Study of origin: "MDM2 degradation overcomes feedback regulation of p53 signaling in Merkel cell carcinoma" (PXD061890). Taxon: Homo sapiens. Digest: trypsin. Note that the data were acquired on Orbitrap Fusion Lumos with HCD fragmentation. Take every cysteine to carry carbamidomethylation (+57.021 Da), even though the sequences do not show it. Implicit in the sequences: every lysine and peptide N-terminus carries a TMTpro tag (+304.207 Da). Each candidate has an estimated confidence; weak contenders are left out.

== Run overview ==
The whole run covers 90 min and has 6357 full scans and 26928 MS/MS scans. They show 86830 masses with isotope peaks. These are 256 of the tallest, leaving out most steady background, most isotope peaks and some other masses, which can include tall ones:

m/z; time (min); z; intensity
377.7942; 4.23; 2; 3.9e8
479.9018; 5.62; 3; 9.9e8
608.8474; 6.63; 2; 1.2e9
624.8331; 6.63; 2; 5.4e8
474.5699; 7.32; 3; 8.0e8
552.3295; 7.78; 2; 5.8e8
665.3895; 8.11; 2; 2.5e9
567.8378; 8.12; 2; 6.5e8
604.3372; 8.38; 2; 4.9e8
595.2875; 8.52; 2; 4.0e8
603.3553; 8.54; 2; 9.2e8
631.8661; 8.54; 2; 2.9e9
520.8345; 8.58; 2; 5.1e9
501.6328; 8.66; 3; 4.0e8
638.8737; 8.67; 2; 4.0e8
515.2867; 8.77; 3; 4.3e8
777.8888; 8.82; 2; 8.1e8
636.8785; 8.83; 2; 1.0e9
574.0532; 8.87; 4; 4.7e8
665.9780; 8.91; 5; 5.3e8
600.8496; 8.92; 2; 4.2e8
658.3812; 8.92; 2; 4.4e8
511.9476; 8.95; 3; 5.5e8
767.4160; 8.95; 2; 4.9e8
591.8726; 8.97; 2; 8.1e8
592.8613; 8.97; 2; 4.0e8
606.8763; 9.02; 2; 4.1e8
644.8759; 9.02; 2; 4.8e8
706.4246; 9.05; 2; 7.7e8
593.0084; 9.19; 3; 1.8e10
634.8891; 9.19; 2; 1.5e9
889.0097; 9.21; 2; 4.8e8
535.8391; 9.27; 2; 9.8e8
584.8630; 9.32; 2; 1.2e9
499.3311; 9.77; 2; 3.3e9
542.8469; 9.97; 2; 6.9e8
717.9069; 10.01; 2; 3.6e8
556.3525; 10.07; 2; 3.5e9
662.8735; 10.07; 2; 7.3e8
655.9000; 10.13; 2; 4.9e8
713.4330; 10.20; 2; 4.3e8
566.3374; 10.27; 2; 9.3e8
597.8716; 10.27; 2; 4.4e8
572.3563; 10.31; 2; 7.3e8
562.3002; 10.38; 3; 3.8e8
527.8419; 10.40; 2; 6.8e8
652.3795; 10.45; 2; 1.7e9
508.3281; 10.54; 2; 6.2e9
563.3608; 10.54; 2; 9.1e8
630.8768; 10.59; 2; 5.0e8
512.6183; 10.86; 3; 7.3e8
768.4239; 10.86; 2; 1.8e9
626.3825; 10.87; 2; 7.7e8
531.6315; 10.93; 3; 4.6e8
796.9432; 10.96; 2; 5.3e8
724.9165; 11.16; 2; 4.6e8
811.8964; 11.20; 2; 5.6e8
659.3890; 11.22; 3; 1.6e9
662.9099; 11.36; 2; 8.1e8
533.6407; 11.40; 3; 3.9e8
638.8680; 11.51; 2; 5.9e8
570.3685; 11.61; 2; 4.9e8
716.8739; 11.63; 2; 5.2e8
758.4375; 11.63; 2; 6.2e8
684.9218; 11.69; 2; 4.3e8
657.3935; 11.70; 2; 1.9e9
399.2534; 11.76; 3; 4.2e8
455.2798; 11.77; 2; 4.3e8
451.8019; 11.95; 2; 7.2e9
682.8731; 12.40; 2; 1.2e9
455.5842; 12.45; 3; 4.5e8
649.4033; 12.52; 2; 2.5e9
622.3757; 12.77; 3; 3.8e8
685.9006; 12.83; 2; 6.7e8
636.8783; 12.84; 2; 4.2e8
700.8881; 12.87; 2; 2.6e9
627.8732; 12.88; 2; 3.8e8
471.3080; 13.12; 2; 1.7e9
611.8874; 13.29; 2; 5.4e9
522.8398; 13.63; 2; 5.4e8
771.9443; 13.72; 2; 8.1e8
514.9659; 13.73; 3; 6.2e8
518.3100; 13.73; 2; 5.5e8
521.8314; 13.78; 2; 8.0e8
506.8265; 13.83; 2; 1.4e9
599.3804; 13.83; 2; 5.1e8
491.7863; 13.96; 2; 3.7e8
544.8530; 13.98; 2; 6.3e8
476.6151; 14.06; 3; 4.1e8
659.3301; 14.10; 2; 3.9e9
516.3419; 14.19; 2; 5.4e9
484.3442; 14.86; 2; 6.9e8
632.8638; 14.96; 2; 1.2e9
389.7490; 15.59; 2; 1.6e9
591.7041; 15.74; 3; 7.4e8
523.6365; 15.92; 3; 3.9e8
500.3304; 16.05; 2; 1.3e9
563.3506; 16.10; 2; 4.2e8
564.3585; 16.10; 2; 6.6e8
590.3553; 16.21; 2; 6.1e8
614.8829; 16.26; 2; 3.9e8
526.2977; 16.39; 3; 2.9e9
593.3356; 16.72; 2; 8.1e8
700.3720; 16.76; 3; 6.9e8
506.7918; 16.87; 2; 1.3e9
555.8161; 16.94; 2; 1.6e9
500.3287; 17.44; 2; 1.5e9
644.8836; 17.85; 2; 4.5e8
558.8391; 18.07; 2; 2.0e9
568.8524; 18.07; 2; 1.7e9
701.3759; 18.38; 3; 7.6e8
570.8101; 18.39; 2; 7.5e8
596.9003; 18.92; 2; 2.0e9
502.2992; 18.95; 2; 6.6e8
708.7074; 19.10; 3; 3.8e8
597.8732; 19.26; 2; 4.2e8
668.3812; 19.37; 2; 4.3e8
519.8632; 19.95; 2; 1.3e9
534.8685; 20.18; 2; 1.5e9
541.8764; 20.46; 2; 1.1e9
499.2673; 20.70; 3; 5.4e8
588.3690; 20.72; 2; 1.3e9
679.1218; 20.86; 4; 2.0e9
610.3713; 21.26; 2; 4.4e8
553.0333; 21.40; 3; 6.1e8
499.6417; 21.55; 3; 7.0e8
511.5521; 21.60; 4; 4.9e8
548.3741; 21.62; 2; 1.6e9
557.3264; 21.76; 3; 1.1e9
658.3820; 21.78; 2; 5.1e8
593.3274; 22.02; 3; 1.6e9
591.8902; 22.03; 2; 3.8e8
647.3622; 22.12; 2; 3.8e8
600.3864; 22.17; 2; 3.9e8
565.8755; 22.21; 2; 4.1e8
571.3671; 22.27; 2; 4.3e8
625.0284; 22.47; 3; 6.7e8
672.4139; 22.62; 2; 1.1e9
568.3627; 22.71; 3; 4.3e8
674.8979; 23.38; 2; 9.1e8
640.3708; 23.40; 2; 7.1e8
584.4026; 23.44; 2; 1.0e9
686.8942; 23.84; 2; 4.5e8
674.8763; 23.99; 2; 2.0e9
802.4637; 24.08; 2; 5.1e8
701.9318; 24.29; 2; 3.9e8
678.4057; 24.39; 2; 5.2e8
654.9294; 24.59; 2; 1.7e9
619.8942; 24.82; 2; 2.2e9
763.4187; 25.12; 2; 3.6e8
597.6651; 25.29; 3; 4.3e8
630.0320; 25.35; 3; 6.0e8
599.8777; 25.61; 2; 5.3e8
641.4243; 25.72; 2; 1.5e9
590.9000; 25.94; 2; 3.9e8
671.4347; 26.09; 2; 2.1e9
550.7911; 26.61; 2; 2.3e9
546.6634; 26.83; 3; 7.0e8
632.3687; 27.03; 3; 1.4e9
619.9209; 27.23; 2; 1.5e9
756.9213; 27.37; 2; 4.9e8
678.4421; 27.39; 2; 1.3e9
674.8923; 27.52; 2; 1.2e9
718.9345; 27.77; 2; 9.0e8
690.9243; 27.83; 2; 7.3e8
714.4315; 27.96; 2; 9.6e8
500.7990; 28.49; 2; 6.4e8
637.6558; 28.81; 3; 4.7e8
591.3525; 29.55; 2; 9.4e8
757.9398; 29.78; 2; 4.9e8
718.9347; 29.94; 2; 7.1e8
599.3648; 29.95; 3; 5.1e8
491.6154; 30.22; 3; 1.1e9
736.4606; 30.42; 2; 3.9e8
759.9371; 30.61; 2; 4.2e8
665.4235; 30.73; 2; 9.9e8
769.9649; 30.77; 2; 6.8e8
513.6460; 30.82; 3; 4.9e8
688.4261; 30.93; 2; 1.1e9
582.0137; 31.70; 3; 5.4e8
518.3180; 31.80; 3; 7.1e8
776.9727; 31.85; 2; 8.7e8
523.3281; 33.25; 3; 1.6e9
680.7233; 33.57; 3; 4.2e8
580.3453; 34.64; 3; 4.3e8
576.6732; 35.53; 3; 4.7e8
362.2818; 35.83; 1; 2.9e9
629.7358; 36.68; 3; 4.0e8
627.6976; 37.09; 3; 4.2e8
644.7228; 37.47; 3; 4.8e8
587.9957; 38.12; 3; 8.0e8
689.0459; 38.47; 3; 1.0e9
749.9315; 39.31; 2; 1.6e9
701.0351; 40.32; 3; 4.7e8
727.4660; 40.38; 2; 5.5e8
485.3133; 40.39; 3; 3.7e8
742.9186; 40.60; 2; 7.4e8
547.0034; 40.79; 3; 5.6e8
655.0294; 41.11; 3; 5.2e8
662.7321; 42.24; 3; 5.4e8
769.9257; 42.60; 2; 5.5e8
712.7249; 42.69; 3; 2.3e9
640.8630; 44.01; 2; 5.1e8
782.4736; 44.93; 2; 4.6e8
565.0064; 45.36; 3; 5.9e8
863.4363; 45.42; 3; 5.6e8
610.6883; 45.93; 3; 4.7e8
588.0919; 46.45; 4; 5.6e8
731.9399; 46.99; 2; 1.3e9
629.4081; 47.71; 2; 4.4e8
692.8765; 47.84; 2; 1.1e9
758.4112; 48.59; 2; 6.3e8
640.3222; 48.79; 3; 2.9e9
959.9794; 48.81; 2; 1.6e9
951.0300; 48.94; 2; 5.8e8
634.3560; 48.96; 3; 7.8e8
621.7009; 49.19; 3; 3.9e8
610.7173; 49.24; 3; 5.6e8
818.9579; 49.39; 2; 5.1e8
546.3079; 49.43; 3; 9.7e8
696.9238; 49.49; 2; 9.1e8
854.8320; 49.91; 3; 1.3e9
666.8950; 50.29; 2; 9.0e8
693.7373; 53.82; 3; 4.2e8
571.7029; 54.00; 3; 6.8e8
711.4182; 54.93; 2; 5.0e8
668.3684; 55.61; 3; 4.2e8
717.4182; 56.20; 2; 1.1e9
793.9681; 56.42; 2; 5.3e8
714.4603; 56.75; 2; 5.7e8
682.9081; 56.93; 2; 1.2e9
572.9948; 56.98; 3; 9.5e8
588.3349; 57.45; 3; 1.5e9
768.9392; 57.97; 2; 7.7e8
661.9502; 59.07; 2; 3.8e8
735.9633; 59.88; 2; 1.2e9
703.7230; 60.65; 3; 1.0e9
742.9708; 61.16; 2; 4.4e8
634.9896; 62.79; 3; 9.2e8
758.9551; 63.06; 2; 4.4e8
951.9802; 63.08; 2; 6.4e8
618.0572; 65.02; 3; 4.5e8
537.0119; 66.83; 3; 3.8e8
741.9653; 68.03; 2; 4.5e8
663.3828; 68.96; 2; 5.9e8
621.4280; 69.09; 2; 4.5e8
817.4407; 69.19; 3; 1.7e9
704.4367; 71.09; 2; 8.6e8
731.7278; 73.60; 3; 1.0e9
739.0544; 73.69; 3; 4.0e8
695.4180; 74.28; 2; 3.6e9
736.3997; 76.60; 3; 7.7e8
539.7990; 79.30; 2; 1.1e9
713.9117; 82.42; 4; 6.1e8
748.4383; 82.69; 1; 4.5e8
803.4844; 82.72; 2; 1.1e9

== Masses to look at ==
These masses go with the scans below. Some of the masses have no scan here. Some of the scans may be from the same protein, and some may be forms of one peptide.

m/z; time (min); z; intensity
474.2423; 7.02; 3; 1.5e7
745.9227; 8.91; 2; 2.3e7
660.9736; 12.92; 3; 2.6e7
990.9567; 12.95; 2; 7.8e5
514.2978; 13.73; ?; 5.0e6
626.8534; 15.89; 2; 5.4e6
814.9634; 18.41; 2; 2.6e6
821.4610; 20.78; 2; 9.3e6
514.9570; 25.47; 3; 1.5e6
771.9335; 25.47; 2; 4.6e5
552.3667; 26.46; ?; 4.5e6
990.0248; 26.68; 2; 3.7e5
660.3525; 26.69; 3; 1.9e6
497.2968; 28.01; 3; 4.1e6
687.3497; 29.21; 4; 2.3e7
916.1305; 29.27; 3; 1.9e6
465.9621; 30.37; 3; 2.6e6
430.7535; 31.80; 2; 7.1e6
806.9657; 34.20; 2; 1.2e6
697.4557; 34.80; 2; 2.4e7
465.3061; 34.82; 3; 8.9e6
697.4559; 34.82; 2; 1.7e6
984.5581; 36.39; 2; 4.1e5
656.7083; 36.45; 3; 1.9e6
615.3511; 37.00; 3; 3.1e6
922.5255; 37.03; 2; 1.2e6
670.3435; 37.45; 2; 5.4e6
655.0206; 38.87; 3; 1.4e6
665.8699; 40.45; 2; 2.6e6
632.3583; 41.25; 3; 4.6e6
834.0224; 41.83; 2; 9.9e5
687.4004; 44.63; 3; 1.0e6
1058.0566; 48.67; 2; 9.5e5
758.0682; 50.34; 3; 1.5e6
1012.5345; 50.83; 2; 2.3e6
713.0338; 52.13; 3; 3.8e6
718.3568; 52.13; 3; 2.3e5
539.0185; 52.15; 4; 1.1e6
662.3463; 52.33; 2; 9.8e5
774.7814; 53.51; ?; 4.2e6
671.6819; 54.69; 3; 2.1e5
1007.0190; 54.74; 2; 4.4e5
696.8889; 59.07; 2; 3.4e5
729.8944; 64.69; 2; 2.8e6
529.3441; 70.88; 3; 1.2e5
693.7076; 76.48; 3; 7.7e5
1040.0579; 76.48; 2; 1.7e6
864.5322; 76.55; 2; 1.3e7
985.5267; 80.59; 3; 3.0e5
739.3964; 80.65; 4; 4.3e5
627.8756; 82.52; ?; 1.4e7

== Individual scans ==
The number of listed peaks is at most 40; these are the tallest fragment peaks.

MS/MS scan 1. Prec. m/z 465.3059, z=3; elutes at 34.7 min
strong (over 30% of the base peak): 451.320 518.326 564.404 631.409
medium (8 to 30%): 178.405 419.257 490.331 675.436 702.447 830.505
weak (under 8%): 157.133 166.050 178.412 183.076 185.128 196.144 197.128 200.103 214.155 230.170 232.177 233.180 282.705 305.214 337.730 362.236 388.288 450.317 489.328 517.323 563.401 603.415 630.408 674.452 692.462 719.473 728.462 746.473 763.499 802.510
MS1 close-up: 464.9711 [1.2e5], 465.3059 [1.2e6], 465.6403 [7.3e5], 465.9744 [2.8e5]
Shortlist:
1) GGVLAQIK, firm, 99%
Source protein: C-type lectin domain family 18 member A (CLEC18A, A5D8T8) (or a close relative)
Peak assignments:
int. LA-CO 157.13
int. LA 185.13
int. AQ 200.10
y_2++ 282.71
cleaved tag 305.21
b_1 362.24
b_2 419.26
y_1 451.32
a_3 490.33
b_3 518.33
y_2 564.40
a_4 603.42
b_4 631.41
y_3-H2O 674.45
y_3-NH3 675.44
y_3 692.46
b_5 702.45
y_4-NH3 746.47
y_4 763.50
a_6 802.51
b_6 830.51

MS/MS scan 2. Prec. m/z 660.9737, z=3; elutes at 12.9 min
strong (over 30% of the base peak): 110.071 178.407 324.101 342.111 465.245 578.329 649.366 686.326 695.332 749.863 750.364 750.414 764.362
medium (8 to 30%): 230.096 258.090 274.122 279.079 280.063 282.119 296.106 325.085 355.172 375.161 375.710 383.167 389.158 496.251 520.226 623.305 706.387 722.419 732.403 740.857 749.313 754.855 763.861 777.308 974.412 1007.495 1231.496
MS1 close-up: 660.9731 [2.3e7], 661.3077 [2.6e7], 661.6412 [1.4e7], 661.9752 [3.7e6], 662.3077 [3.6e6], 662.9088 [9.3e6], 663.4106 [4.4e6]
Shortlist:
1) CLATPCHTSGHICY, firm, 99%
Source protein: Hydroxyacylglutathione hydrolase, mitochondrial (HAGH, Q16775)
Peak assignments:
immonium H 110.07
int. PC-CO 230.10
int. PC 258.09
int. IC 274.12
int. SGH 282.12
y_2-H2O 324.10
y_2 342.11
int. HTSG 383.17
b_1 465.25
b_2 578.33
b_8++ 623.31
b_3 649.37
b_10-H2O++ 686.33
b_10++ 695.33
a_4 722.42
b_4-H2O 732.40
b_4 750.41
b_11-H2O++ 754.86
b_11++ 763.86
b_11++ 13C 764.36
y_8 974.41
b_6 1007.50
y_10 1231.50

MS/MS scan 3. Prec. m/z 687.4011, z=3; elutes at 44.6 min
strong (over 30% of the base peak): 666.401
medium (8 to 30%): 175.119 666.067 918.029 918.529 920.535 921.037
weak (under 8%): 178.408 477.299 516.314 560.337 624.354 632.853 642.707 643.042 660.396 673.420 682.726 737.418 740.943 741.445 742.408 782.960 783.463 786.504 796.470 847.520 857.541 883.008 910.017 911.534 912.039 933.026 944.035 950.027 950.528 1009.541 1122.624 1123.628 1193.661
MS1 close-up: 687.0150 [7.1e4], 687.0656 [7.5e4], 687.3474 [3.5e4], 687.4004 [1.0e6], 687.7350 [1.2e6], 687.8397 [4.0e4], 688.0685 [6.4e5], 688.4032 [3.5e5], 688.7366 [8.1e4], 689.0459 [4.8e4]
Shortlist:
1) TAM[+15.9949]LLALQRPELVER, good, 90%
Source protein: sn-1-specific diacylglycerol lipase ABHD11 (ABHD11, Q8NFV4)
Peak assignments:
y_1 175.12
b_2 477.30
y_4 516.31
b_3-CH4SO 560.34
p-CH4SO+++ 666.07
b_4-CH4SO 673.42
b_4 737.42
y_6 742.41
b_5-CH4SO 786.50
b_6-CH4SO 857.54
y_8-NH3 1009.54
y_9-NH3 1122.62
y_9-NH3 13C 1123.63
y_10-NH3 1193.66

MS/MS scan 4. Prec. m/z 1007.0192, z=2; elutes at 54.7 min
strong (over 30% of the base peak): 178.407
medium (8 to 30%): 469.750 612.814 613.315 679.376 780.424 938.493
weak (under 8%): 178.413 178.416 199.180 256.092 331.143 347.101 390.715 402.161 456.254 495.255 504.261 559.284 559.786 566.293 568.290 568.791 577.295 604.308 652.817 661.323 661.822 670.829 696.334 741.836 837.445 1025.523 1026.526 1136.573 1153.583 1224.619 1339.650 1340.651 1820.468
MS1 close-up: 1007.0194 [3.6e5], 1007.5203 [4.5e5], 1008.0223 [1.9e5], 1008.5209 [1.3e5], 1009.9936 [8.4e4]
Shortlist:
1) NM[+15.9949]ITGTSQADCAVLIV, firm, 99%
Source protein: Elongation factor 1-alpha 1 (EEF1A1, P68104) (or a close relative)
Peak assignments:
int. CAV 331.14
int. ADC 347.10
int. SQAD 402.16
b_2 566.29
b_3 679.38
b_4 780.42
b_5 837.45
b_6 938.49
b_7 1025.52
b_7 13C 1026.53
b_8 1153.58
b_9 1224.62
b_10 1339.65
b_10 13C 1340.65

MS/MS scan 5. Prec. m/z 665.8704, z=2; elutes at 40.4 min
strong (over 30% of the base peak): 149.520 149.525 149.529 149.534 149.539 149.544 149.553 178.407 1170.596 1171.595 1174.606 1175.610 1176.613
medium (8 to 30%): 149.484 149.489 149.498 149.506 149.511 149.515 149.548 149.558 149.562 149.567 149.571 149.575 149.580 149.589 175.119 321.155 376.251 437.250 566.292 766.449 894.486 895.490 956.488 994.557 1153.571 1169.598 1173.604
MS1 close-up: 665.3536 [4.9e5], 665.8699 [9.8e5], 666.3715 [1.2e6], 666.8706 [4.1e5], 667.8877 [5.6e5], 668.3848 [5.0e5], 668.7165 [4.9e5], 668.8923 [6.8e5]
Shortlist:
1) AIFEEVYR, good, 90%
Source protein: WD repeat-containing protein 76 (WDR76, Q9H967)
Peak assignments:
y_1 175.12
y_2-NH3 321.16
b_1 376.25
y_3 437.25
y_4 566.29
b_5 894.49

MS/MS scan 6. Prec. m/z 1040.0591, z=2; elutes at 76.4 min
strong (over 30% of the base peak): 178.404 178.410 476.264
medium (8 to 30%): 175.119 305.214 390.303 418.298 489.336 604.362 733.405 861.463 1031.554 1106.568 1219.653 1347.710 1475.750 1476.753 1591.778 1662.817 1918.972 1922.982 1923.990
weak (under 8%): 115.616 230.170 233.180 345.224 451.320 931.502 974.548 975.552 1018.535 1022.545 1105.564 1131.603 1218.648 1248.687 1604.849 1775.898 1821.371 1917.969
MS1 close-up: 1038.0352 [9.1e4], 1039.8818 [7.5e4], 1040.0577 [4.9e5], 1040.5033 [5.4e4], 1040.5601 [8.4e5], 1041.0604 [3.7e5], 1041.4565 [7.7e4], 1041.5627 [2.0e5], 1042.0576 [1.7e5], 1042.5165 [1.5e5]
Shortlist:
1) LADEQLSSVIQDMAVR, firm, 99%
Source protein: sn-1-specific diacylglycerol lipase ABHD11 (ABHD11, Q8NFV4)
Peak assignments:
y_1 175.12
cleaved tag 305.21
y_3 345.22
a_1 390.30
b_1 418.30
y_4 476.26
b_2 489.34
b_3 604.36
b_4 733.41
b_5 861.46
y_8 931.50
b_6 974.55
y_9 1018.54
y_10 1105.56
y_11 1218.65
y_11 13C 1219.65
y_13 1475.75

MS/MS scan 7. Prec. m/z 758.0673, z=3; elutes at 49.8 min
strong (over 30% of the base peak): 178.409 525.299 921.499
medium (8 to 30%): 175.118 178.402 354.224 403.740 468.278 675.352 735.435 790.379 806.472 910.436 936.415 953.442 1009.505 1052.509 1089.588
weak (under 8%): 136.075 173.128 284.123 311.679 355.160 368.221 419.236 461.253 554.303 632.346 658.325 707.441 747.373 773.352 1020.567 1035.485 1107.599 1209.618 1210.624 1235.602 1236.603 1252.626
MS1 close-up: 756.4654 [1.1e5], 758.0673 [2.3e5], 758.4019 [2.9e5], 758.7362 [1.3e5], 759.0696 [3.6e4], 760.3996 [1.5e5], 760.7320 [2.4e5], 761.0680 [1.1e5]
Shortlist:
1) YGPIADVSIVYDQQSR[+0.9840]R, good, 85%
Source protein: Transformer-2 protein homolog beta (TRA2B, P62995)
Peak assignments:
immonium Y 136.08
y_1 175.12
y_3 419.24
b_1 468.28
b_2 525.30
y_5-NH3 658.33
y_5 675.35
a_4 707.44
b_4 735.44
y_6-NH3 773.35
y_6 790.38
b_5 806.47
b_6 921.50
y_7-NH3 936.42
y_7 953.44
b_7 1020.57
y_8-NH3 1035.49
y_8 1052.51
b_8-H2O 1089.59
b_8 1107.60
y_10-NH3 1235.60
y_10-NH3 13C 1236.60
y_10 1252.63

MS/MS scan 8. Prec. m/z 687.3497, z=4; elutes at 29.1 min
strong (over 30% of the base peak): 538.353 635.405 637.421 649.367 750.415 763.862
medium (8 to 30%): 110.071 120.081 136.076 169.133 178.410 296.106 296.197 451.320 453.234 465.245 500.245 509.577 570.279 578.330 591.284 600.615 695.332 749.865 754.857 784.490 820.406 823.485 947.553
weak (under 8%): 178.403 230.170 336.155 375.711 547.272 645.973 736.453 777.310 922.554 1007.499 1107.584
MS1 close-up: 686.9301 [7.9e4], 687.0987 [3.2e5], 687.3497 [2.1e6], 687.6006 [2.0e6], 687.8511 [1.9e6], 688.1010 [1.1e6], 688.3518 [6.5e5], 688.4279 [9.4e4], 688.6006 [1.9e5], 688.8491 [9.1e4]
Compared with scan 2, this peptide measures about 765.47 Da heavier. Recurring here: that scan's b_1, b_2, b_3, b_4, b_6, b_10++ and b_11++. Shifted by that mass: that scan's y_2 to 1107.58 (y_6 here).
Shortlist:
1) CLATPCHTSGHICYFVSK, firm, 99%
Source protein: Hydroxyacylglutathione hydrolase, mitochondrial (HAGH, Q16775)
Peak assignments:
immonium H 110.07
immonium F 120.08
immonium Y 136.08
y_1 451.32
b_1 465.25
b_11+++ 509.58
y_2 538.35
b_12+++ 547.27
b_2 578.33
b_13+++ 600.62
y_3 637.42
b_3 649.37
b_10++ 695.33
b_4 750.42
b_11-H2O++ 754.86
b_11++ 763.86
y_4 784.49
b_12++ 820.41
y_5 947.55
b_6 1007.50
y_6 1107.58

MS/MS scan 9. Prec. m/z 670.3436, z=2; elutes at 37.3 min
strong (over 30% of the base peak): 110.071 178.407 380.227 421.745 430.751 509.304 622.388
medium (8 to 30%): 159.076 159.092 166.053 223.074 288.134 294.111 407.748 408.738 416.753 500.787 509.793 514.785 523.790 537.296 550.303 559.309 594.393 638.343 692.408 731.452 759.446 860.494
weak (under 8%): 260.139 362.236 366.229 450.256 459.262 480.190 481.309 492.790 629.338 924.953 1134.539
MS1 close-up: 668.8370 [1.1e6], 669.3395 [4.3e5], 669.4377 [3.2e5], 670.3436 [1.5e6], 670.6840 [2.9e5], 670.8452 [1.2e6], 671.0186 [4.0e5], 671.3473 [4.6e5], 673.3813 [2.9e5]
Shortlist:
1) GFLHTWAGM[+15.9949], firm, 99%
Source protein: WD repeat-containing protein 76 (WDR76, Q9H967)
Peak assignments:
immonium H 110.07
y_2-CH4SO 159.08
immonium W 159.09
y_1 166.05
y_2 223.07
int. TW-CO 260.14
int. TW 288.13
y_3 294.11
b_1 362.24
b_4++ 380.23
b_5-H2O++ 421.75
b_5++ 430.75
y_4 480.19
a_2 481.31
b_2 509.30
b_6-H2O++ 514.79
b_6++ 523.79
b_7-H2O++ 550.30
b_7++ 559.31
a_3 594.39
b_3 622.39
p-CH4SO++ 638.34
a_4 731.45
b_4 759.45
b_5 860.49

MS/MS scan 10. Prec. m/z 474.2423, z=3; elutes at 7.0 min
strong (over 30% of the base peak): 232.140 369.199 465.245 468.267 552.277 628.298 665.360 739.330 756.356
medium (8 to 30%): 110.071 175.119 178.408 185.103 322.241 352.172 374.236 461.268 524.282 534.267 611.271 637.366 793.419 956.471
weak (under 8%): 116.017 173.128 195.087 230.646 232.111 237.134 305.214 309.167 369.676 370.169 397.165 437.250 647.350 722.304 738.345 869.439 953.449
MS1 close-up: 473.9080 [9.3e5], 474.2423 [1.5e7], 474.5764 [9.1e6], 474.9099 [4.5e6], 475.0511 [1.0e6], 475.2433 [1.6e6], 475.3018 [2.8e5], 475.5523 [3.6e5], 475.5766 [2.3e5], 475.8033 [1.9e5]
Shortlist:
1) CSLQCVHGR, firm, 99%
Source protein: C-type lectin domain family 18 member A (CLEC18A, A5D8T8) (or a close relative)
Peak assignments:
immonium H 110.07
y_1 175.12
y_3++ 185.10
int. HG 195.09
y_2 232.14
int. VH 237.13
cleaved tag 305.21
y_3-NH3 352.17
y_3 369.20
y_6-NH3++ 370.17
int. CVH 397.17
a_1 437.25
b_1 465.25
y_4 468.27
a_2 524.28
b_2-H2O 534.27
b_2 552.28
y_5-NH3 611.27
y_5 628.30
a_3 637.37
b_3-H2O 647.35
b_3 665.36
y_6-NH3 739.33
y_6 756.36
b_4 793.42
y_7 869.44
b_5 953.45
y_8 956.47

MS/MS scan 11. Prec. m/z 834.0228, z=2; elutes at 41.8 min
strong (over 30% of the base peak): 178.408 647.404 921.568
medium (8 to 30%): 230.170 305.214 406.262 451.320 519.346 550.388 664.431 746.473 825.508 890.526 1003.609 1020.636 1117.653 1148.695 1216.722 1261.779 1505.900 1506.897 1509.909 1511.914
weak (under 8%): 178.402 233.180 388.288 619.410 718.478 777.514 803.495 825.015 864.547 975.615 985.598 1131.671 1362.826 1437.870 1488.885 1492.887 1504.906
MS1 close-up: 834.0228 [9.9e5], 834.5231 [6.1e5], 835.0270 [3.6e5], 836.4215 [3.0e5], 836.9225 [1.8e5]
Shortlist:
1) TLQVGSLNVK, firm, 99%
Source protein: Hydroxyacylglutathione hydrolase, mitochondrial (HAGH, Q16775)
Peak assignments:
cleaved tag 305.21
b_1 406.26
y_1 451.32
b_2 519.35
y_2 550.39
a_3 619.41
b_3 647.40
y_3 664.43
a_4 718.48
b_4 746.47
y_4 777.51
b_5 803.50
p-H2O++ 825.02
p-NH3++ 825.51
y_5 864.55
b_6 890.53
y_6 921.57
a_7 975.62
b_7-H2O 985.60
b_7 1003.61
y_7 1020.64
b_8 1117.65
y_8-NH3 1131.67
y_8 1148.70
b_9 1216.72
y_9 1261.78

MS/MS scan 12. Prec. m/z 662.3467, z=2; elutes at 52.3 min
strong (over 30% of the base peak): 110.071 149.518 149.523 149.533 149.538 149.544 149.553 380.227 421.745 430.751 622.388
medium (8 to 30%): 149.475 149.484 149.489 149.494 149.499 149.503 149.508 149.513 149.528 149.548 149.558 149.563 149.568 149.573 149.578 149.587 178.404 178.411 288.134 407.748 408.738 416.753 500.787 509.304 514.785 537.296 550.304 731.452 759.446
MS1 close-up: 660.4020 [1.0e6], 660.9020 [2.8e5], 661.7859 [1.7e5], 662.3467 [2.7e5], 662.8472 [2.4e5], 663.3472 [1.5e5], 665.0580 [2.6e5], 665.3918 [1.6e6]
Against scan 9, this peptide measures about 15.99 Da lighter. Recurring here: that scan's b_2, b_3, b_4, b_4++ and b_5++.
Shortlist:
1) GFLHTWAGM, good, 85%
Source protein: WD repeat-containing protein 76 (WDR76, Q9H967)
Peak assignments:
immonium H 110.07
b_4++ 380.23
b_5-H2O++ 421.75
b_5++ 430.75
b_2 509.30
b_6-H2O++ 514.79
b_7-H2O++ 550.30
b_3 622.39
a_4 731.45
b_4 759.45

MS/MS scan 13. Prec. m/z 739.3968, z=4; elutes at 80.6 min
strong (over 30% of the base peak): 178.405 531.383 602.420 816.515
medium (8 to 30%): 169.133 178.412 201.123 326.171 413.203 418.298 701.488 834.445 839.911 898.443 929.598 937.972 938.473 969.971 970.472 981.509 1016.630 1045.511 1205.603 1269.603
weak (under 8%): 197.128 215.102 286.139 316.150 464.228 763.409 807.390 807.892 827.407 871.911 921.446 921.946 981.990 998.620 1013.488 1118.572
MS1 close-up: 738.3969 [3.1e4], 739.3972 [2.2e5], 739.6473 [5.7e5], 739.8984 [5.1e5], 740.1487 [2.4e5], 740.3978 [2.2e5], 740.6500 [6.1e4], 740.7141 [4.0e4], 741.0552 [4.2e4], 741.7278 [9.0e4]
Shortlist:
1) LIAVDISPVESTGVSHFATYVAAM[+15.9949]R, firm, 99%
Source protein: sn-1-specific diacylglycerol lipase ABHD11 (ABHD11, Q8NFV4)
Peak assignments:
int. PV-CO 169.13
int. PV 197.13
int. IS 201.12
int. VD 215.10
int. AVD 286.14
int. DIS 316.15
int. PVE 326.17
int. DISP 413.20
b_1 418.30
y_4 464.23
b_2 531.38
b_3 602.42
b_4 701.49
y_7-CH4SO 763.41
y_15++ 807.39
y_15++ 13C 807.89
b_5 816.52
y_7 827.41
y_8-CH4SO 834.45
y_16-CH4SO++ 839.91
y_16++ 871.91
y_8 898.44
y_17++ 921.45
y_17++ 13C 921.95
b_6 929.60
y_18-CH4SO++ 937.97
y_18-CH4SO++ 13C 938.47
y_18++ 969.97
y_18++ 13C 970.47
y_9-CH4SO 981.51
b_7-H2O 998.62
y_19++ 1013.49
b_7 1016.63
y_9 1045.51
y_10-CH4SO 1118.57
y_11-CH4SO 1205.60
y_11 1269.60

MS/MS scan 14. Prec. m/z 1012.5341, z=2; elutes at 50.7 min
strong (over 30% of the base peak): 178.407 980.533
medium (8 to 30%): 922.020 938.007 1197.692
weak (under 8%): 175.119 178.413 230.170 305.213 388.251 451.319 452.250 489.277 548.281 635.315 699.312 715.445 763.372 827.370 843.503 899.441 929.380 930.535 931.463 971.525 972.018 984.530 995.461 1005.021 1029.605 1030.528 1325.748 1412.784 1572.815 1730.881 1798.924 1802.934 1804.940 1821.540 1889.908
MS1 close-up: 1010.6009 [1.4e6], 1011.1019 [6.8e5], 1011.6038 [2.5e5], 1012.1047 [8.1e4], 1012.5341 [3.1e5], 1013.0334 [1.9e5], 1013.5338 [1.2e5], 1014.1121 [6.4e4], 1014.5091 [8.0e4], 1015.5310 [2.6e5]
Shortlist:
1) M[+15.9949]CSQPAVSQLLSNIR, firm, 99%
Source protein: Ubiquitin conjugation factor E4 B (UBE4B, O95155)
Peak assignments:
y_1 175.12
cleaved tag 305.21
b_1 452.25
y_4 489.28
b_2-CH4SO 548.28
b_3-CH4SO 635.32
b_3 699.31
y_6 715.45
b_4-CH4SO 763.37
b_4 827.37
y_7 843.50
y_8 930.54
b_6-CH4SO 931.46
p-CH4SO++ 980.53
b_6 995.46
y_9 1029.61
b_7-CH4SO 1030.53
y_11 1197.69
y_12 1325.75
y_13 1412.78
y_14 1572.82

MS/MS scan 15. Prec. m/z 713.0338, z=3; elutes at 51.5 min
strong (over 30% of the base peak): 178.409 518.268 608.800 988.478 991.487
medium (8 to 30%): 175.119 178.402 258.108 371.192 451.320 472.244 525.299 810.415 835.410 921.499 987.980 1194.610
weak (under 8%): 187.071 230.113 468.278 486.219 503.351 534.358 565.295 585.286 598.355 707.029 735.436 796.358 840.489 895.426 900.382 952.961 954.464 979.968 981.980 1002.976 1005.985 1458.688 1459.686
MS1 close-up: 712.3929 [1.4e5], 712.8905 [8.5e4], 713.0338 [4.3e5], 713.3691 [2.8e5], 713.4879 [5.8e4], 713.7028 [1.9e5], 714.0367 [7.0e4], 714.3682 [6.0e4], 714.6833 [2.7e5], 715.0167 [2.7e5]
Against scan 7, the neutral mass is about 135.10 Da lighter. The peaks in common include that scan's b_1, b_2, b_4 and y_1.
Shortlist:
1) YGPIADVSIVYDQQSR, carrying a sodium ion in place of a proton (+21.982 Da) at an undetermined site, good, 90%
Source protein: Transformer-2 protein homolog beta (TRA2B, P62995)
Peak assignments:
y_1 175.12
b_1 468.28
y_4 518.27
b_2 525.30
p-H2O+++ 707.03
b_4 735.44
y_6 796.36
y_15++ 835.41
y_7 895.43
y_8-NH3 991.49
y_10 1194.61

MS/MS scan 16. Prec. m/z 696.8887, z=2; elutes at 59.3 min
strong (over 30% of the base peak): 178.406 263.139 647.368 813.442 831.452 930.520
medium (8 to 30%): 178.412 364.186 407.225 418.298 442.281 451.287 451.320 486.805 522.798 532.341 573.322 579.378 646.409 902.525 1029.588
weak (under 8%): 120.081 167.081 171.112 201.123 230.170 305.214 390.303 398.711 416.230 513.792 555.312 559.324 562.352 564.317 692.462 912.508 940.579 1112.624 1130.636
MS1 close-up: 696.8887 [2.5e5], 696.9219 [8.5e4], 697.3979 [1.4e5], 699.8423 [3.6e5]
Shortlist:
1) LNDPSVVTPF, firm, 99%
Source protein: Ankyrin repeat domain-containing protein 27 (ANKRD27, Q96NW4)
Peak assignments:
immonium F 120.08
int. VT 201.12
y_2 263.14
cleaved tag 305.21
y_3 364.19
a_1 390.30
b_1 418.30
b_2 532.34
b_3 647.37
b_5-H2O 813.44
b_5 831.45
a_6 902.53
b_6-H2O 912.51
b_6 930.52
b_7 1029.59
b_8-H2O 1112.62
b_8 1130.64

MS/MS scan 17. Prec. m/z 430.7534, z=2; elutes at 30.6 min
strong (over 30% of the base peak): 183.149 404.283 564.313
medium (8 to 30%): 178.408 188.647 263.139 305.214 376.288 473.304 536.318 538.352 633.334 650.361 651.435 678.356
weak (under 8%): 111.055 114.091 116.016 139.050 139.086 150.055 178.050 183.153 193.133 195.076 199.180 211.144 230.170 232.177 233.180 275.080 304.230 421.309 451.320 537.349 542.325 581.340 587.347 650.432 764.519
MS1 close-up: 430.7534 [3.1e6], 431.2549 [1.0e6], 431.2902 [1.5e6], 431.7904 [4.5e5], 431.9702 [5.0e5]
Shortlist: unidentified

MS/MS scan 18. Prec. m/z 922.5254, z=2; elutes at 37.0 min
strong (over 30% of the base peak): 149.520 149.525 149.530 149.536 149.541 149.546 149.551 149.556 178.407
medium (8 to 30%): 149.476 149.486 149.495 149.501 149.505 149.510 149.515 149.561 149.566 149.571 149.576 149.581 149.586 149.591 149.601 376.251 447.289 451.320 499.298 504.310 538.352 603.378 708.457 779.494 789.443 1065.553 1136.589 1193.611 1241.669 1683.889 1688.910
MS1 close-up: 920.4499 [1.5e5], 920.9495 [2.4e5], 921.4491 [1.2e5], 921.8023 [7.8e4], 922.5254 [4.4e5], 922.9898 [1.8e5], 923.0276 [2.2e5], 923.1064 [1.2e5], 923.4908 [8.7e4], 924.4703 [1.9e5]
Shortlist:
1) AAGVGEFEAGISK, firm, 99%
Source protein: Elongation factor 1-alpha 1 (EEF1A1, P68104) (or a close relative)
Peak assignments:
b_1 376.25
b_2 447.29
y_1 451.32
b_3 504.31
y_2 538.35
b_4 603.38
y_4 708.46
y_5 779.49
b_6 789.44
b_8 1065.55
b_9 1136.59
b_10 1193.61
y_9 1241.67

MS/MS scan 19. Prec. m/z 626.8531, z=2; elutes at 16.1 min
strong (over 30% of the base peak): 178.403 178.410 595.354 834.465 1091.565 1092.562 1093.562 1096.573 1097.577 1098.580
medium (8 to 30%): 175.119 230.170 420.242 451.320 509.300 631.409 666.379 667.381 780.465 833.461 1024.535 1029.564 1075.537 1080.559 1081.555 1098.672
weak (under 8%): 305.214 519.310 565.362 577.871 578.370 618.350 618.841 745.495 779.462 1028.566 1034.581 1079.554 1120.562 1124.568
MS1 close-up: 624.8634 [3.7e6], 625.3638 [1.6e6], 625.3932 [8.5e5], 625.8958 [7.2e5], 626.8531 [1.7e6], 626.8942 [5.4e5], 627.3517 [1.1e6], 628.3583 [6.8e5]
Shortlist:
1) DVFIQGNR, good, 90%
Source protein: Ankyrin repeat domain-containing protein 27 (ANKRD27, Q96NW4)
Peak assignments:
y_1 175.12
cleaved tag 305.21
b_1 420.24
b_2 519.31
b_3 666.38
b_4 779.46
y_7 833.46

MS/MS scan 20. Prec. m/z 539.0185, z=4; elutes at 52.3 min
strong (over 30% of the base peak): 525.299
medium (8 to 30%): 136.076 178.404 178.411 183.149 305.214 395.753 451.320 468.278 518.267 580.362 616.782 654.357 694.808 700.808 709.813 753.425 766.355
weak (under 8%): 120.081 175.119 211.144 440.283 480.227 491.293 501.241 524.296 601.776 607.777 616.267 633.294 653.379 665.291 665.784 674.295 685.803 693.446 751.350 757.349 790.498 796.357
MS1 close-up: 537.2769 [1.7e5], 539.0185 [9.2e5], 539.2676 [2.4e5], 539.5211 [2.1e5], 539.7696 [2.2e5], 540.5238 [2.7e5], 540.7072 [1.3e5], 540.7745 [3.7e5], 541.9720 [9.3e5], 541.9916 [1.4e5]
Relative to scan 15, this peptide measures about 15.97 Da heavier. Recurring here: that scan's b_1, b_2, y_1, y_4 and y_6.
Shortlist:
1) YGPIADVSIVYDQQSR + a calcium ion in place of two protons (+37.947 Da) (site open), good, 90%
Source protein: Transformer-2 protein homolog beta (TRA2B, P62995)
Peak assignments:
immonium Y 136.08
y_1 175.12
int. PI-CO 183.15
int. PI 211.14
cleaved tag 305.21
a_1 440.28
b_1 468.28
y_4-NH3 501.24
y_4 518.27
b_2 525.30
y_5-NH3 616.27
y_5 633.29
y_11-H2O++ 665.29
y_11-NH3++ 665.78
y_11++ 674.30
y_12-H2O++ 700.81
y_12++ 709.81
y_13-H2O++ 757.35
y_13++ 766.36
y_6 796.36

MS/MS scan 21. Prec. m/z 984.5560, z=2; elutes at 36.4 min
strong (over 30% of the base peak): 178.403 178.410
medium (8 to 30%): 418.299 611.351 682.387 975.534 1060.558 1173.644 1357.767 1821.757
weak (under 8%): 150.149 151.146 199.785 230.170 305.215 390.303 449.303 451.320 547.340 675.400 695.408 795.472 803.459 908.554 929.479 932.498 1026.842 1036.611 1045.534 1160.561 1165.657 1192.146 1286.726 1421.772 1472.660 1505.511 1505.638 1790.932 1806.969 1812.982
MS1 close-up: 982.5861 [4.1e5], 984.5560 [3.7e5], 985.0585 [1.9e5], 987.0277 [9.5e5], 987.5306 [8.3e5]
Shortlist:
1) LEQQEQLLACK, firm, 99%
Source protein: Centrosomal protein of 162 kDa (CEP162, Q5TB80)
Peak assignments:
cleaved tag 305.22
a_1 390.30
b_1 418.30
y_1 451.32
b_2 547.34
y_2 611.35
b_3 675.40
y_3 682.39
y_4 795.47
b_4 803.46
y_5 908.55
b_5 932.50
y_6 1036.61
b_6 1060.56
y_7 1165.66
b_7 1173.64
b_8 1286.73
b_9 1357.77
y_9 1421.77

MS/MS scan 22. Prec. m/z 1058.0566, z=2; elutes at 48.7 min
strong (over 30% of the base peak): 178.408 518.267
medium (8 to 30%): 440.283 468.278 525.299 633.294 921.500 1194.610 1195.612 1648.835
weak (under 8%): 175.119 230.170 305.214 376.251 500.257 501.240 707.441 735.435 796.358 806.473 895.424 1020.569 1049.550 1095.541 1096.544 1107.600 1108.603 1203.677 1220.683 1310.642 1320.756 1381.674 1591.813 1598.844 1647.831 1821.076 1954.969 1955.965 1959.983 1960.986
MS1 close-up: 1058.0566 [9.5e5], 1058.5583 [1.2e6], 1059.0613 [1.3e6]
Compared with scan 15, this peptide measures about 21.98 Da lighter. The peaks in common include scan 15's b_1, b_2, b_4, y_1, y_4, y_6, y_7 and y_10.
Shortlist:
1) YGPIADVSIVYDQQSR, firm, 99%
Source protein: Transformer-2 protein homolog beta (TRA2B, P62995)
Peak assignments:
y_1 175.12
cleaved tag 305.21
a_1 440.28
b_1 468.28
y_4-H2O 500.26
y_4-NH3 501.24
y_4 518.27
b_2 525.30
y_5 633.29
a_4 707.44
b_4 735.44
y_6 796.36
b_5 806.47
y_7 895.42
b_6 921.50
b_7 1020.57
p-NH3++ 1049.55
y_9 1095.54
y_9 13C 1096.54
b_8 1107.60
b_8 13C 1108.60
y_10 1194.61
y_10 13C 1195.61
b_9 1220.68
y_15 1647.83

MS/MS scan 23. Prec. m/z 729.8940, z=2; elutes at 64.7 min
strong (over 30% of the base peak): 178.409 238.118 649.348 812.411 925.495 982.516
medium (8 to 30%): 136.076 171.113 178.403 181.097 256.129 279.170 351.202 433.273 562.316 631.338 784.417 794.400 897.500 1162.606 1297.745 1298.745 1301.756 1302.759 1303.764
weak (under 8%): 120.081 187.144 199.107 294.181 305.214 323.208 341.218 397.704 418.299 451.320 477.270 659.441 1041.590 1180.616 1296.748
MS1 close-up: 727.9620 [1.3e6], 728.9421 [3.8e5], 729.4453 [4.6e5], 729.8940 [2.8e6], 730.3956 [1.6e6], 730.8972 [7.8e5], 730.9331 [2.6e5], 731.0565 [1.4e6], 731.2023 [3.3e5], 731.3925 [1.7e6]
Shortlist:
1) QESYLGPTLF, firm, 99%
Source protein: sn-1-specific diacylglycerol lipase ABHD11 (ABHD11, Q8NFV4)
Peak assignments:
immonium F 120.08
immonium Y 136.08
int. LG 171.11
int. PT-H2O 181.10
int. PT 199.11
int. GPT-H2O 238.12
int. GPT 256.13
y_2 279.17
cleaved tag 305.21
b_1 433.27
y_4 477.27
b_2 562.32
b_3-H2O 631.34
b_3 649.35
a_4 784.42
b_4-H2O 794.40
b_4 812.41
a_5 897.50
b_5 925.50
b_6 982.52
b_8-H2O 1162.61
b_8 1180.62

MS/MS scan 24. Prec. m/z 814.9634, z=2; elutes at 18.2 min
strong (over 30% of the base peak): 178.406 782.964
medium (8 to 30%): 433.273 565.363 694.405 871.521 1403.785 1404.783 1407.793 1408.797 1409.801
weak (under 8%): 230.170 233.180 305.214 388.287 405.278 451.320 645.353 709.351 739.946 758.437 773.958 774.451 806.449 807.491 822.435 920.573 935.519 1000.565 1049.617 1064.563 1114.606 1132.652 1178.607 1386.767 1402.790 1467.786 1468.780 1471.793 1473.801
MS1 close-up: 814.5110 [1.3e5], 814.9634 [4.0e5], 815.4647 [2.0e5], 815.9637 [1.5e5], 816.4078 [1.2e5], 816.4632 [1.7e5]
Shortlist:
1) QM[+15.9949]ELLENK, firm, 99%
Source protein: Protein HTATIP2 (HTATIP2, Q9BUP3)
Peak assignments:
cleaved tag 305.21
a_1 405.28
b_1 433.27
y_1 451.32
y_2 565.36
b_3-CH4SO 645.35
y_3 694.41
b_3 709.35
b_4-CH4SO 758.44
p-CH4SO++ 782.96
p-NH3++ 806.45
y_4 807.49
b_4 822.44
b_5-CH4SO 871.52
y_5 920.57
b_5 935.52
b_6-CH4SO 1000.57
y_6 1049.62
b_6 1064.56
b_7-CH4SO 1114.61
y_7-CH4SO 1132.65
b_7 1178.61

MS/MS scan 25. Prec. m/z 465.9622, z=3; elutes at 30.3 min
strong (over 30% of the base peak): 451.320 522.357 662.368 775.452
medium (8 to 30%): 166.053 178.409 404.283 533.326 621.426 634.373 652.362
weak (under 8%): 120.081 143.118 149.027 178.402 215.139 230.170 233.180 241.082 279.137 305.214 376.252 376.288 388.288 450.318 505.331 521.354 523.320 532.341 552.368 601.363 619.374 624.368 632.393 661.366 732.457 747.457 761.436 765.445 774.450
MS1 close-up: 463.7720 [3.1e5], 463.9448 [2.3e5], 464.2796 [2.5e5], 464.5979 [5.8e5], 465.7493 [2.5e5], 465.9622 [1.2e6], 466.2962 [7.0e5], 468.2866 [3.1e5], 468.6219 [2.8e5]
Shortlist:
1) VEEIVAK, fair, 65%
2) VEELVAK, speculative, 35%
Source protein: Ubiquitin conjugation factor E4 B (UBE4B, O95155) (or a close relative)
Peak assignments for the first candidate:
cleaved tag 305.21
a_1 376.29
b_1 404.28
y_1 451.32
a_2 505.33
y_2 522.36
b_2 533.33
y_3 621.43
a_3 634.37
b_3 662.37
a_4 747.46
b_4 775.45

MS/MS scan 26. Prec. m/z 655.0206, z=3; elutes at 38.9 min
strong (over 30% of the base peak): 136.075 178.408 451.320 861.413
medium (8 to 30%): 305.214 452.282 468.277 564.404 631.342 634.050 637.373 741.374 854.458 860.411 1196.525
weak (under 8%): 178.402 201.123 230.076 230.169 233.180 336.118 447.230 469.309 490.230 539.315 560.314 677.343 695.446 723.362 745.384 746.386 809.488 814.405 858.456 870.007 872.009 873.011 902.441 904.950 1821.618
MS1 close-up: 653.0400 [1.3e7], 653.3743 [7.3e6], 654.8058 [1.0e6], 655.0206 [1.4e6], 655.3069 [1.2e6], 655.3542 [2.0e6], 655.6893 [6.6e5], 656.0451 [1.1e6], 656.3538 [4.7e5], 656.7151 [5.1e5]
Shortlist:
1) YADSLNDANMLK, firm, 99%
Source protein: Unconventional myosin-Vc (MYO5C, Q9NQX4)
Peak assignments:
immonium Y 136.08
cleaved tag 305.21
y_1 451.32
b_1 468.28
b_2 539.32
y_2 564.40
y_3 695.45
b_4-H2O 723.36
b_4 741.37
y_4 809.49
b_5 854.46

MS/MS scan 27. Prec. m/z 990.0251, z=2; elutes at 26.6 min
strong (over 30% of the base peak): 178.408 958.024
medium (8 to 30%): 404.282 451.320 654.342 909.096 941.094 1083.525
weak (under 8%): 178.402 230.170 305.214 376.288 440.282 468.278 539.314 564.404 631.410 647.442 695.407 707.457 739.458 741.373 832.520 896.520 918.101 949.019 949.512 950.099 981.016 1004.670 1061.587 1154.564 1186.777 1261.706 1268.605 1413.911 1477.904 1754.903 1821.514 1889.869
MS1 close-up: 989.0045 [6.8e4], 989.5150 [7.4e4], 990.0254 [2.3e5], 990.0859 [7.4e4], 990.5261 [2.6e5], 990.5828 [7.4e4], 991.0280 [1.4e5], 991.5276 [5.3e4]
Compared with scan 26, the neutral mass is about 16.00 Da heavier. The peaks in common include scan 26's b_1, b_2, b_4, y_1 and y_2.
Shortlist:
1) YADSLNDANM[+15.9949]LK, firm, 99%
Source protein: Unconventional myosin-Vc (MYO5C, Q9NQX4)
Peak assignments:
cleaved tag 305.21
a_1 440.28
y_1 451.32
b_1 468.28
b_2 539.31
y_2 564.40
y_3-CH4SO 647.44
b_3 654.34
b_4 741.37
y_5-CH4SO 832.52
y_5 896.52
p-CH4SO++ 958.02
p-H2O++ 981.02
y_7-CH4SO 1061.59
b_7 1083.53
b_8 1154.56
y_9-CH4SO 1261.71
b_9 1268.61

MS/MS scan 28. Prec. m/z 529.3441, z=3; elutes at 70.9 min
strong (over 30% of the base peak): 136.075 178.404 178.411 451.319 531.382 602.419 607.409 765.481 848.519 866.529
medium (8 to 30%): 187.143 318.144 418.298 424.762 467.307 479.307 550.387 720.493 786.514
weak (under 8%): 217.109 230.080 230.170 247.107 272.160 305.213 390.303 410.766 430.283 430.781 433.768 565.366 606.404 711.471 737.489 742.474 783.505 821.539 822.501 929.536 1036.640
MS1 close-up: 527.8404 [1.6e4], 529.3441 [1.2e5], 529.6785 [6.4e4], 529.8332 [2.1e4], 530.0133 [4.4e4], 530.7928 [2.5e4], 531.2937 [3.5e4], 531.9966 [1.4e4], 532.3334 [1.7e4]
Shortlist:
1) LLAYTLGVK, firm, 99%
Source protein: Elongation factor 1-alpha 1 (EEF1A1, P68104) (or a close relative)
Peak assignments:
immonium Y 136.08
int. TLG 272.16
cleaved tag 305.21
a_1 390.30
b_1 418.30
y_1 451.32
b_2 531.38
y_2 550.39
b_3 602.42
y_3 607.41
y_4 720.49
a_4 737.49
b_4 765.48
y_5 821.54
b_5-H2O 848.52
b_5 866.53
b_7 1036.64

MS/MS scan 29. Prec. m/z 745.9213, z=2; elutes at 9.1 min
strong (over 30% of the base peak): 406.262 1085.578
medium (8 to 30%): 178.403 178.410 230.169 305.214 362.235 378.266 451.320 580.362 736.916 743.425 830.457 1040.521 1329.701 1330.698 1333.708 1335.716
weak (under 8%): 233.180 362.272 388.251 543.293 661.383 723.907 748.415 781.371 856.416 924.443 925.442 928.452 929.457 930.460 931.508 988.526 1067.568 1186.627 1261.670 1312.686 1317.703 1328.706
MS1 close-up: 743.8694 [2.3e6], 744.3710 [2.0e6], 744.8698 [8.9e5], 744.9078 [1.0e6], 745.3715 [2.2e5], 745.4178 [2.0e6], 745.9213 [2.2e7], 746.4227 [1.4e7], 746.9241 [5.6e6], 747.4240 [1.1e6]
Shortlist:
1) TPGTSYEK, firm, 99%
Source protein: WD repeat-containing protein 76 (WDR76, Q9H967)
Peak assignments:
cleaved tag 305.21
a_1 378.27
b_1 406.26
y_1 451.32
y_7++ 543.29
y_2 580.36
b_4 661.38
p-H2O++ 736.92
y_3 743.43
b_5 748.42
y_4 830.46
y_5 931.51
y_6 988.53
b_7 1040.52
y_7-H2O 1067.57
y_7 1085.58

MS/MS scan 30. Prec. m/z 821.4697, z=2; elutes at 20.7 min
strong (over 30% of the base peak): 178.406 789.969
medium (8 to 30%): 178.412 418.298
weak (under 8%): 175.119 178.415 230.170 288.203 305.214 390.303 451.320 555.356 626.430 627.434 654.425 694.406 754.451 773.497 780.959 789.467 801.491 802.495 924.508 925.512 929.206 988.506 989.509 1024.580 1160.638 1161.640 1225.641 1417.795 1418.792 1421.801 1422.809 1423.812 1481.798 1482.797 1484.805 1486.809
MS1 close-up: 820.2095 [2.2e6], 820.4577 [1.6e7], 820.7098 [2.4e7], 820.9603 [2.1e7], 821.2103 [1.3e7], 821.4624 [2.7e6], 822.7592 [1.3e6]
Shortlist:
1) IHVFM[+15.9949]NEK, good, 90%
Source protein: WD repeat-containing protein 76 (WDR76, Q9H967)
Peak assignments:
cleaved tag 305.21
a_1 390.30
b_1 418.30
y_1 451.32
b_2 555.36
a_3 626.43
b_3 654.43
y_3 694.41
a_4 773.50
p-CH4SO++ 789.47
b_4 801.49
y_5-CH4SO 924.51
y_5 988.51
y_7-CH4SO 1160.64

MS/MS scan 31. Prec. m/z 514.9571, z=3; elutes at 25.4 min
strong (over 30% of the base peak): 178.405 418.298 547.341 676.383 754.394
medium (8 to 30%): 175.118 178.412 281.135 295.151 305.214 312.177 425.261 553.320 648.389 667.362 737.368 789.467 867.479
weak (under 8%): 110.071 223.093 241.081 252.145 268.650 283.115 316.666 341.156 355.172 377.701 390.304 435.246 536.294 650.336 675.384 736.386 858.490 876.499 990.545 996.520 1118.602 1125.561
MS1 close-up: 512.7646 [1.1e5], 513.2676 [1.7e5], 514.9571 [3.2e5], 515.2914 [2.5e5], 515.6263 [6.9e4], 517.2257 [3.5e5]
Shortlist:
1) LEELSNQLHR, firm, 99%
Source protein: Unconventional myosin-Vc (MYO5C, Q9NQX4)
Peak assignments:
immonium H 110.07
y_1 175.12
y_4-NH3++ 268.65
y_2-NH3 295.15
cleaved tag 305.21
y_2 312.18
y_6++ 377.70
a_1 390.30
b_1 418.30
y_3 425.26
y_4-NH3 536.29
b_2 547.34
y_4 553.32
a_3 648.39
y_5-NH3 650.34
y_5 667.36
b_3 676.38
y_6-H2O 736.39
y_6-NH3 737.37
y_6 754.39
b_4 789.47
b_5-H2O 858.49
y_7 867.48
b_5 876.50
b_6 990.55
y_8 996.52
b_7 1118.60
y_9 1125.56

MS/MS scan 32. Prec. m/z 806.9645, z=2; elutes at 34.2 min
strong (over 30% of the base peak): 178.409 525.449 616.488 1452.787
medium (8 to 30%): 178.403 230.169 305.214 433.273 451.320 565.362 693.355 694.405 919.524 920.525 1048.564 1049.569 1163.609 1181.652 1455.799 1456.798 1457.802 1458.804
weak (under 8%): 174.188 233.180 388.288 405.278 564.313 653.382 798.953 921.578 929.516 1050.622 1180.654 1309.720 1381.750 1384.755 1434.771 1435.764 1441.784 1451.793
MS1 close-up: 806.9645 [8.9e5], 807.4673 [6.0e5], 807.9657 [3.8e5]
Relative to scan 24, this peptide measures about 16.00 Da lighter. Recurring here: scan 24's b_1, y_1, y_2 and y_3. Moved by the same mass: that scan's b_3 to 693.36, b_5 to 919.52, b_6 to 1048.56.
Shortlist:
1) QMELLENK, firm, 99%
Source protein: Protein HTATIP2 (HTATIP2, Q9BUP3)
Peak assignments:
cleaved tag 305.21
a_1 405.28
b_1 433.27
y_1 451.32
b_2 564.31
y_2 565.36
b_3 693.36
y_3 694.41
b_5 919.52
b_5 13C 920.53
b_6 1048.56
b_6 13C 1049.57
y_7 1180.65

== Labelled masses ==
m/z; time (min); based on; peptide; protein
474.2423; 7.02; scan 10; CSLQCVHGR; CLEC18A (or a close relative)
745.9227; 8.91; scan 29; TPGTSYEK; WDR76
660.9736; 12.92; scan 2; CLATPCHTSGHICY; HAGH
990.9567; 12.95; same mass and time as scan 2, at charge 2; CLATPCHTSGHICY; HAGH
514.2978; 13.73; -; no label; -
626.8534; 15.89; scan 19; DVFIQGNR; ANKRD27
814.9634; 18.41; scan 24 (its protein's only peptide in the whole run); QM[+15.9949]ELLENK; HTATIP2 (rests on one peptide)
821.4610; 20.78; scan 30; IHVFM[+15.9949]NEK; WDR76
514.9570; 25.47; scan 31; LEELSNQLHR; MYO5C
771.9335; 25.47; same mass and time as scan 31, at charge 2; LEELSNQLHR; MYO5C
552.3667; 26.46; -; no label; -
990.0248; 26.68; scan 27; YADSLNDANM[+15.9949]LK; MYO5C
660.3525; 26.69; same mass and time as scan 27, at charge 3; YADSLNDANM[+15.9949]LK; MYO5C
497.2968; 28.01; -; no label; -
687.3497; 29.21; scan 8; CLATPCHTSGHICYFVSK; HAGH
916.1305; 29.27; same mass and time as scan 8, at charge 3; CLATPCHTSGHICYFVSK; HAGH
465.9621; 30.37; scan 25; VEEIVAK (I or L uncertain); UBE4B (or a close relative)
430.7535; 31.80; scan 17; no label; -
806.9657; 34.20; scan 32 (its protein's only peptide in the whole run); QMELLENK; HTATIP2 (rests on one peptide)
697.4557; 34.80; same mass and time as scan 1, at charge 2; GGVLAQIK; CLEC18A (or a close relative)
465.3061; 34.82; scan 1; GGVLAQIK; CLEC18A (or a close relative)
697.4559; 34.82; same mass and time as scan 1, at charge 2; GGVLAQIK; CLEC18A (or a close relative)
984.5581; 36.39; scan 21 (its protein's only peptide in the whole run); LEQQEQLLACK; CEP162 (rests on one peptide)
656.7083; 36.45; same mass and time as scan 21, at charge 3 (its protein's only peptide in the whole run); LEQQEQLLACK; CEP162 (rests on one peptide)
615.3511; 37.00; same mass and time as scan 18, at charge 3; AAGVGEFEAGISK; EEF1A1 (or a close relative)
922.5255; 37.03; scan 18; AAGVGEFEAGISK; EEF1A1 (or a close relative)
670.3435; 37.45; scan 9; GFLHTWAGM[+15.9949]; WDR76
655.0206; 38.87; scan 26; YADSLNDANMLK; MYO5C
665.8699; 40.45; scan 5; AIFEEVYR; WDR76
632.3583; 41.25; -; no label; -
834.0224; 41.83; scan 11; TLQVGSLNVK; HAGH
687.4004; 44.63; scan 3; TAM[+15.9949]LLALQRPELVER; ABHD11
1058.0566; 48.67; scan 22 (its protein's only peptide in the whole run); YGPIADVSIVYDQQSR; TRA2B (rests on one peptide)
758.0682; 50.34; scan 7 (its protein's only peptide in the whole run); YGPIADVSIVYDQQSR[+0.9840]R; TRA2B (rests on one peptide)
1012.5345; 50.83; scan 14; M[+15.9949]CSQPAVSQLLSNIR; UBE4B
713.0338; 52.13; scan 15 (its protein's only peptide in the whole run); YGPIADVSIVYDQQSR plus a sodium ion in place of a proton (+21.982 Da), site not determined; TRA2B (rests on one peptide)
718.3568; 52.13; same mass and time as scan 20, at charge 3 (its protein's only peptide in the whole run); YGPIADVSIVYDQQSR, carrying a calcium ion in place of two protons (+37.947 Da) at an undetermined site; TRA2B (rests on one peptide)
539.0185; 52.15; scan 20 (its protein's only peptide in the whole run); YGPIADVSIVYDQQSR + a calcium ion in place of two protons (+37.947 Da) (site open); TRA2B (rests on one peptide)
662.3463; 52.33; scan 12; GFLHTWAGM; WDR76
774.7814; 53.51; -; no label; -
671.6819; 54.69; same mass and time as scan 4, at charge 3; NM[+15.9949]ITGTSQADCAVLIV; EEF1A1 (or a close relative)
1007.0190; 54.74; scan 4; NM[+15.9949]ITGTSQADCAVLIV; EEF1A1 (or a close relative)
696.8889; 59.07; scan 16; LNDPSVVTPF; ANKRD27
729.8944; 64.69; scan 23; QESYLGPTLF; ABHD11
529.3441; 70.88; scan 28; LLAYTLGVK; EEF1A1 (or a close relative)
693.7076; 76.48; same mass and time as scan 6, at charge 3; LADEQLSSVIQDMAVR; ABHD11
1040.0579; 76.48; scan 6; LADEQLSSVIQDMAVR; ABHD11
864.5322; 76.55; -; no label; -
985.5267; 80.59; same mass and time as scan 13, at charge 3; LIAVDISPVESTGVSHFATYVAAM[+15.9949]R; ABHD11
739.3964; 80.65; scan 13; LIAVDISPVESTGVSHFATYVAAM[+15.9949]R; ABHD11
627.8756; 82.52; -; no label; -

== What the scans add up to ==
- Scans 1 and 10: 2 peptides of C-type lectin domain family 18 member A (CLEC18A, A5D8T8). These scans cover residues 264-272 and 331-338 of its 446 residues. Each could also come from a close relative.
- Scans 2, 8 and 11: 3 peptides of Hydroxyacylglutathione hydrolase, mitochondrial (HAGH, Q16775). These scans cover residues 142-169 of its 308 residues.
- Scans 3, 6, 13 and 23: 4 peptides of sn-1-specific diacylglycerol lipase ABHD11 (ABHD11, Q8NFV4). These scans cover residues 137-176, 192-207 and 244-253 of its 306 residues.
- Scans 4, 18 and 28: 3 peptides of Elongation factor 1-alpha 1 (EEF1A1, P68104). These scans cover residues 101-129 and 138-146 of its 462 residues. Each could also come from a close relative.
- Scans 5, 9, 12, 29 and 30: 4 peptides of WD repeat-containing protein 76 (WDR76, Q9H967). These scans cover residues 268-276, 393-400, 435-442 and 617-624 of its 626 residues.
- Scans 7, 15, 20 and 22: 2 peptides of Transformer-2 protein homolog beta (TRA2B, P62995). These scans cover residues 141-157 of its 288 residues.
- Scans 14 and 25: 2 peptides of Ubiquitin conjugation factor E4 B (UBE4B, O95155). These scans cover residues 447-461 and 1211-1217 of its 1302 residues. 1 of the peptides could also come from a close relative.
- Scans 16 and 19: 2 peptides of Ankyrin repeat domain-containing protein 27 (ANKRD27, Q96NW4). These scans cover residues 72-79 and 448-457 of its 1050 residues.
- Scans 26, 27 and 31: 2 peptides of Unconventional myosin-Vc (MYO5C, Q9NQX4). These scans cover residues 1243-1252 and 1406-1417 of its 1742 residues.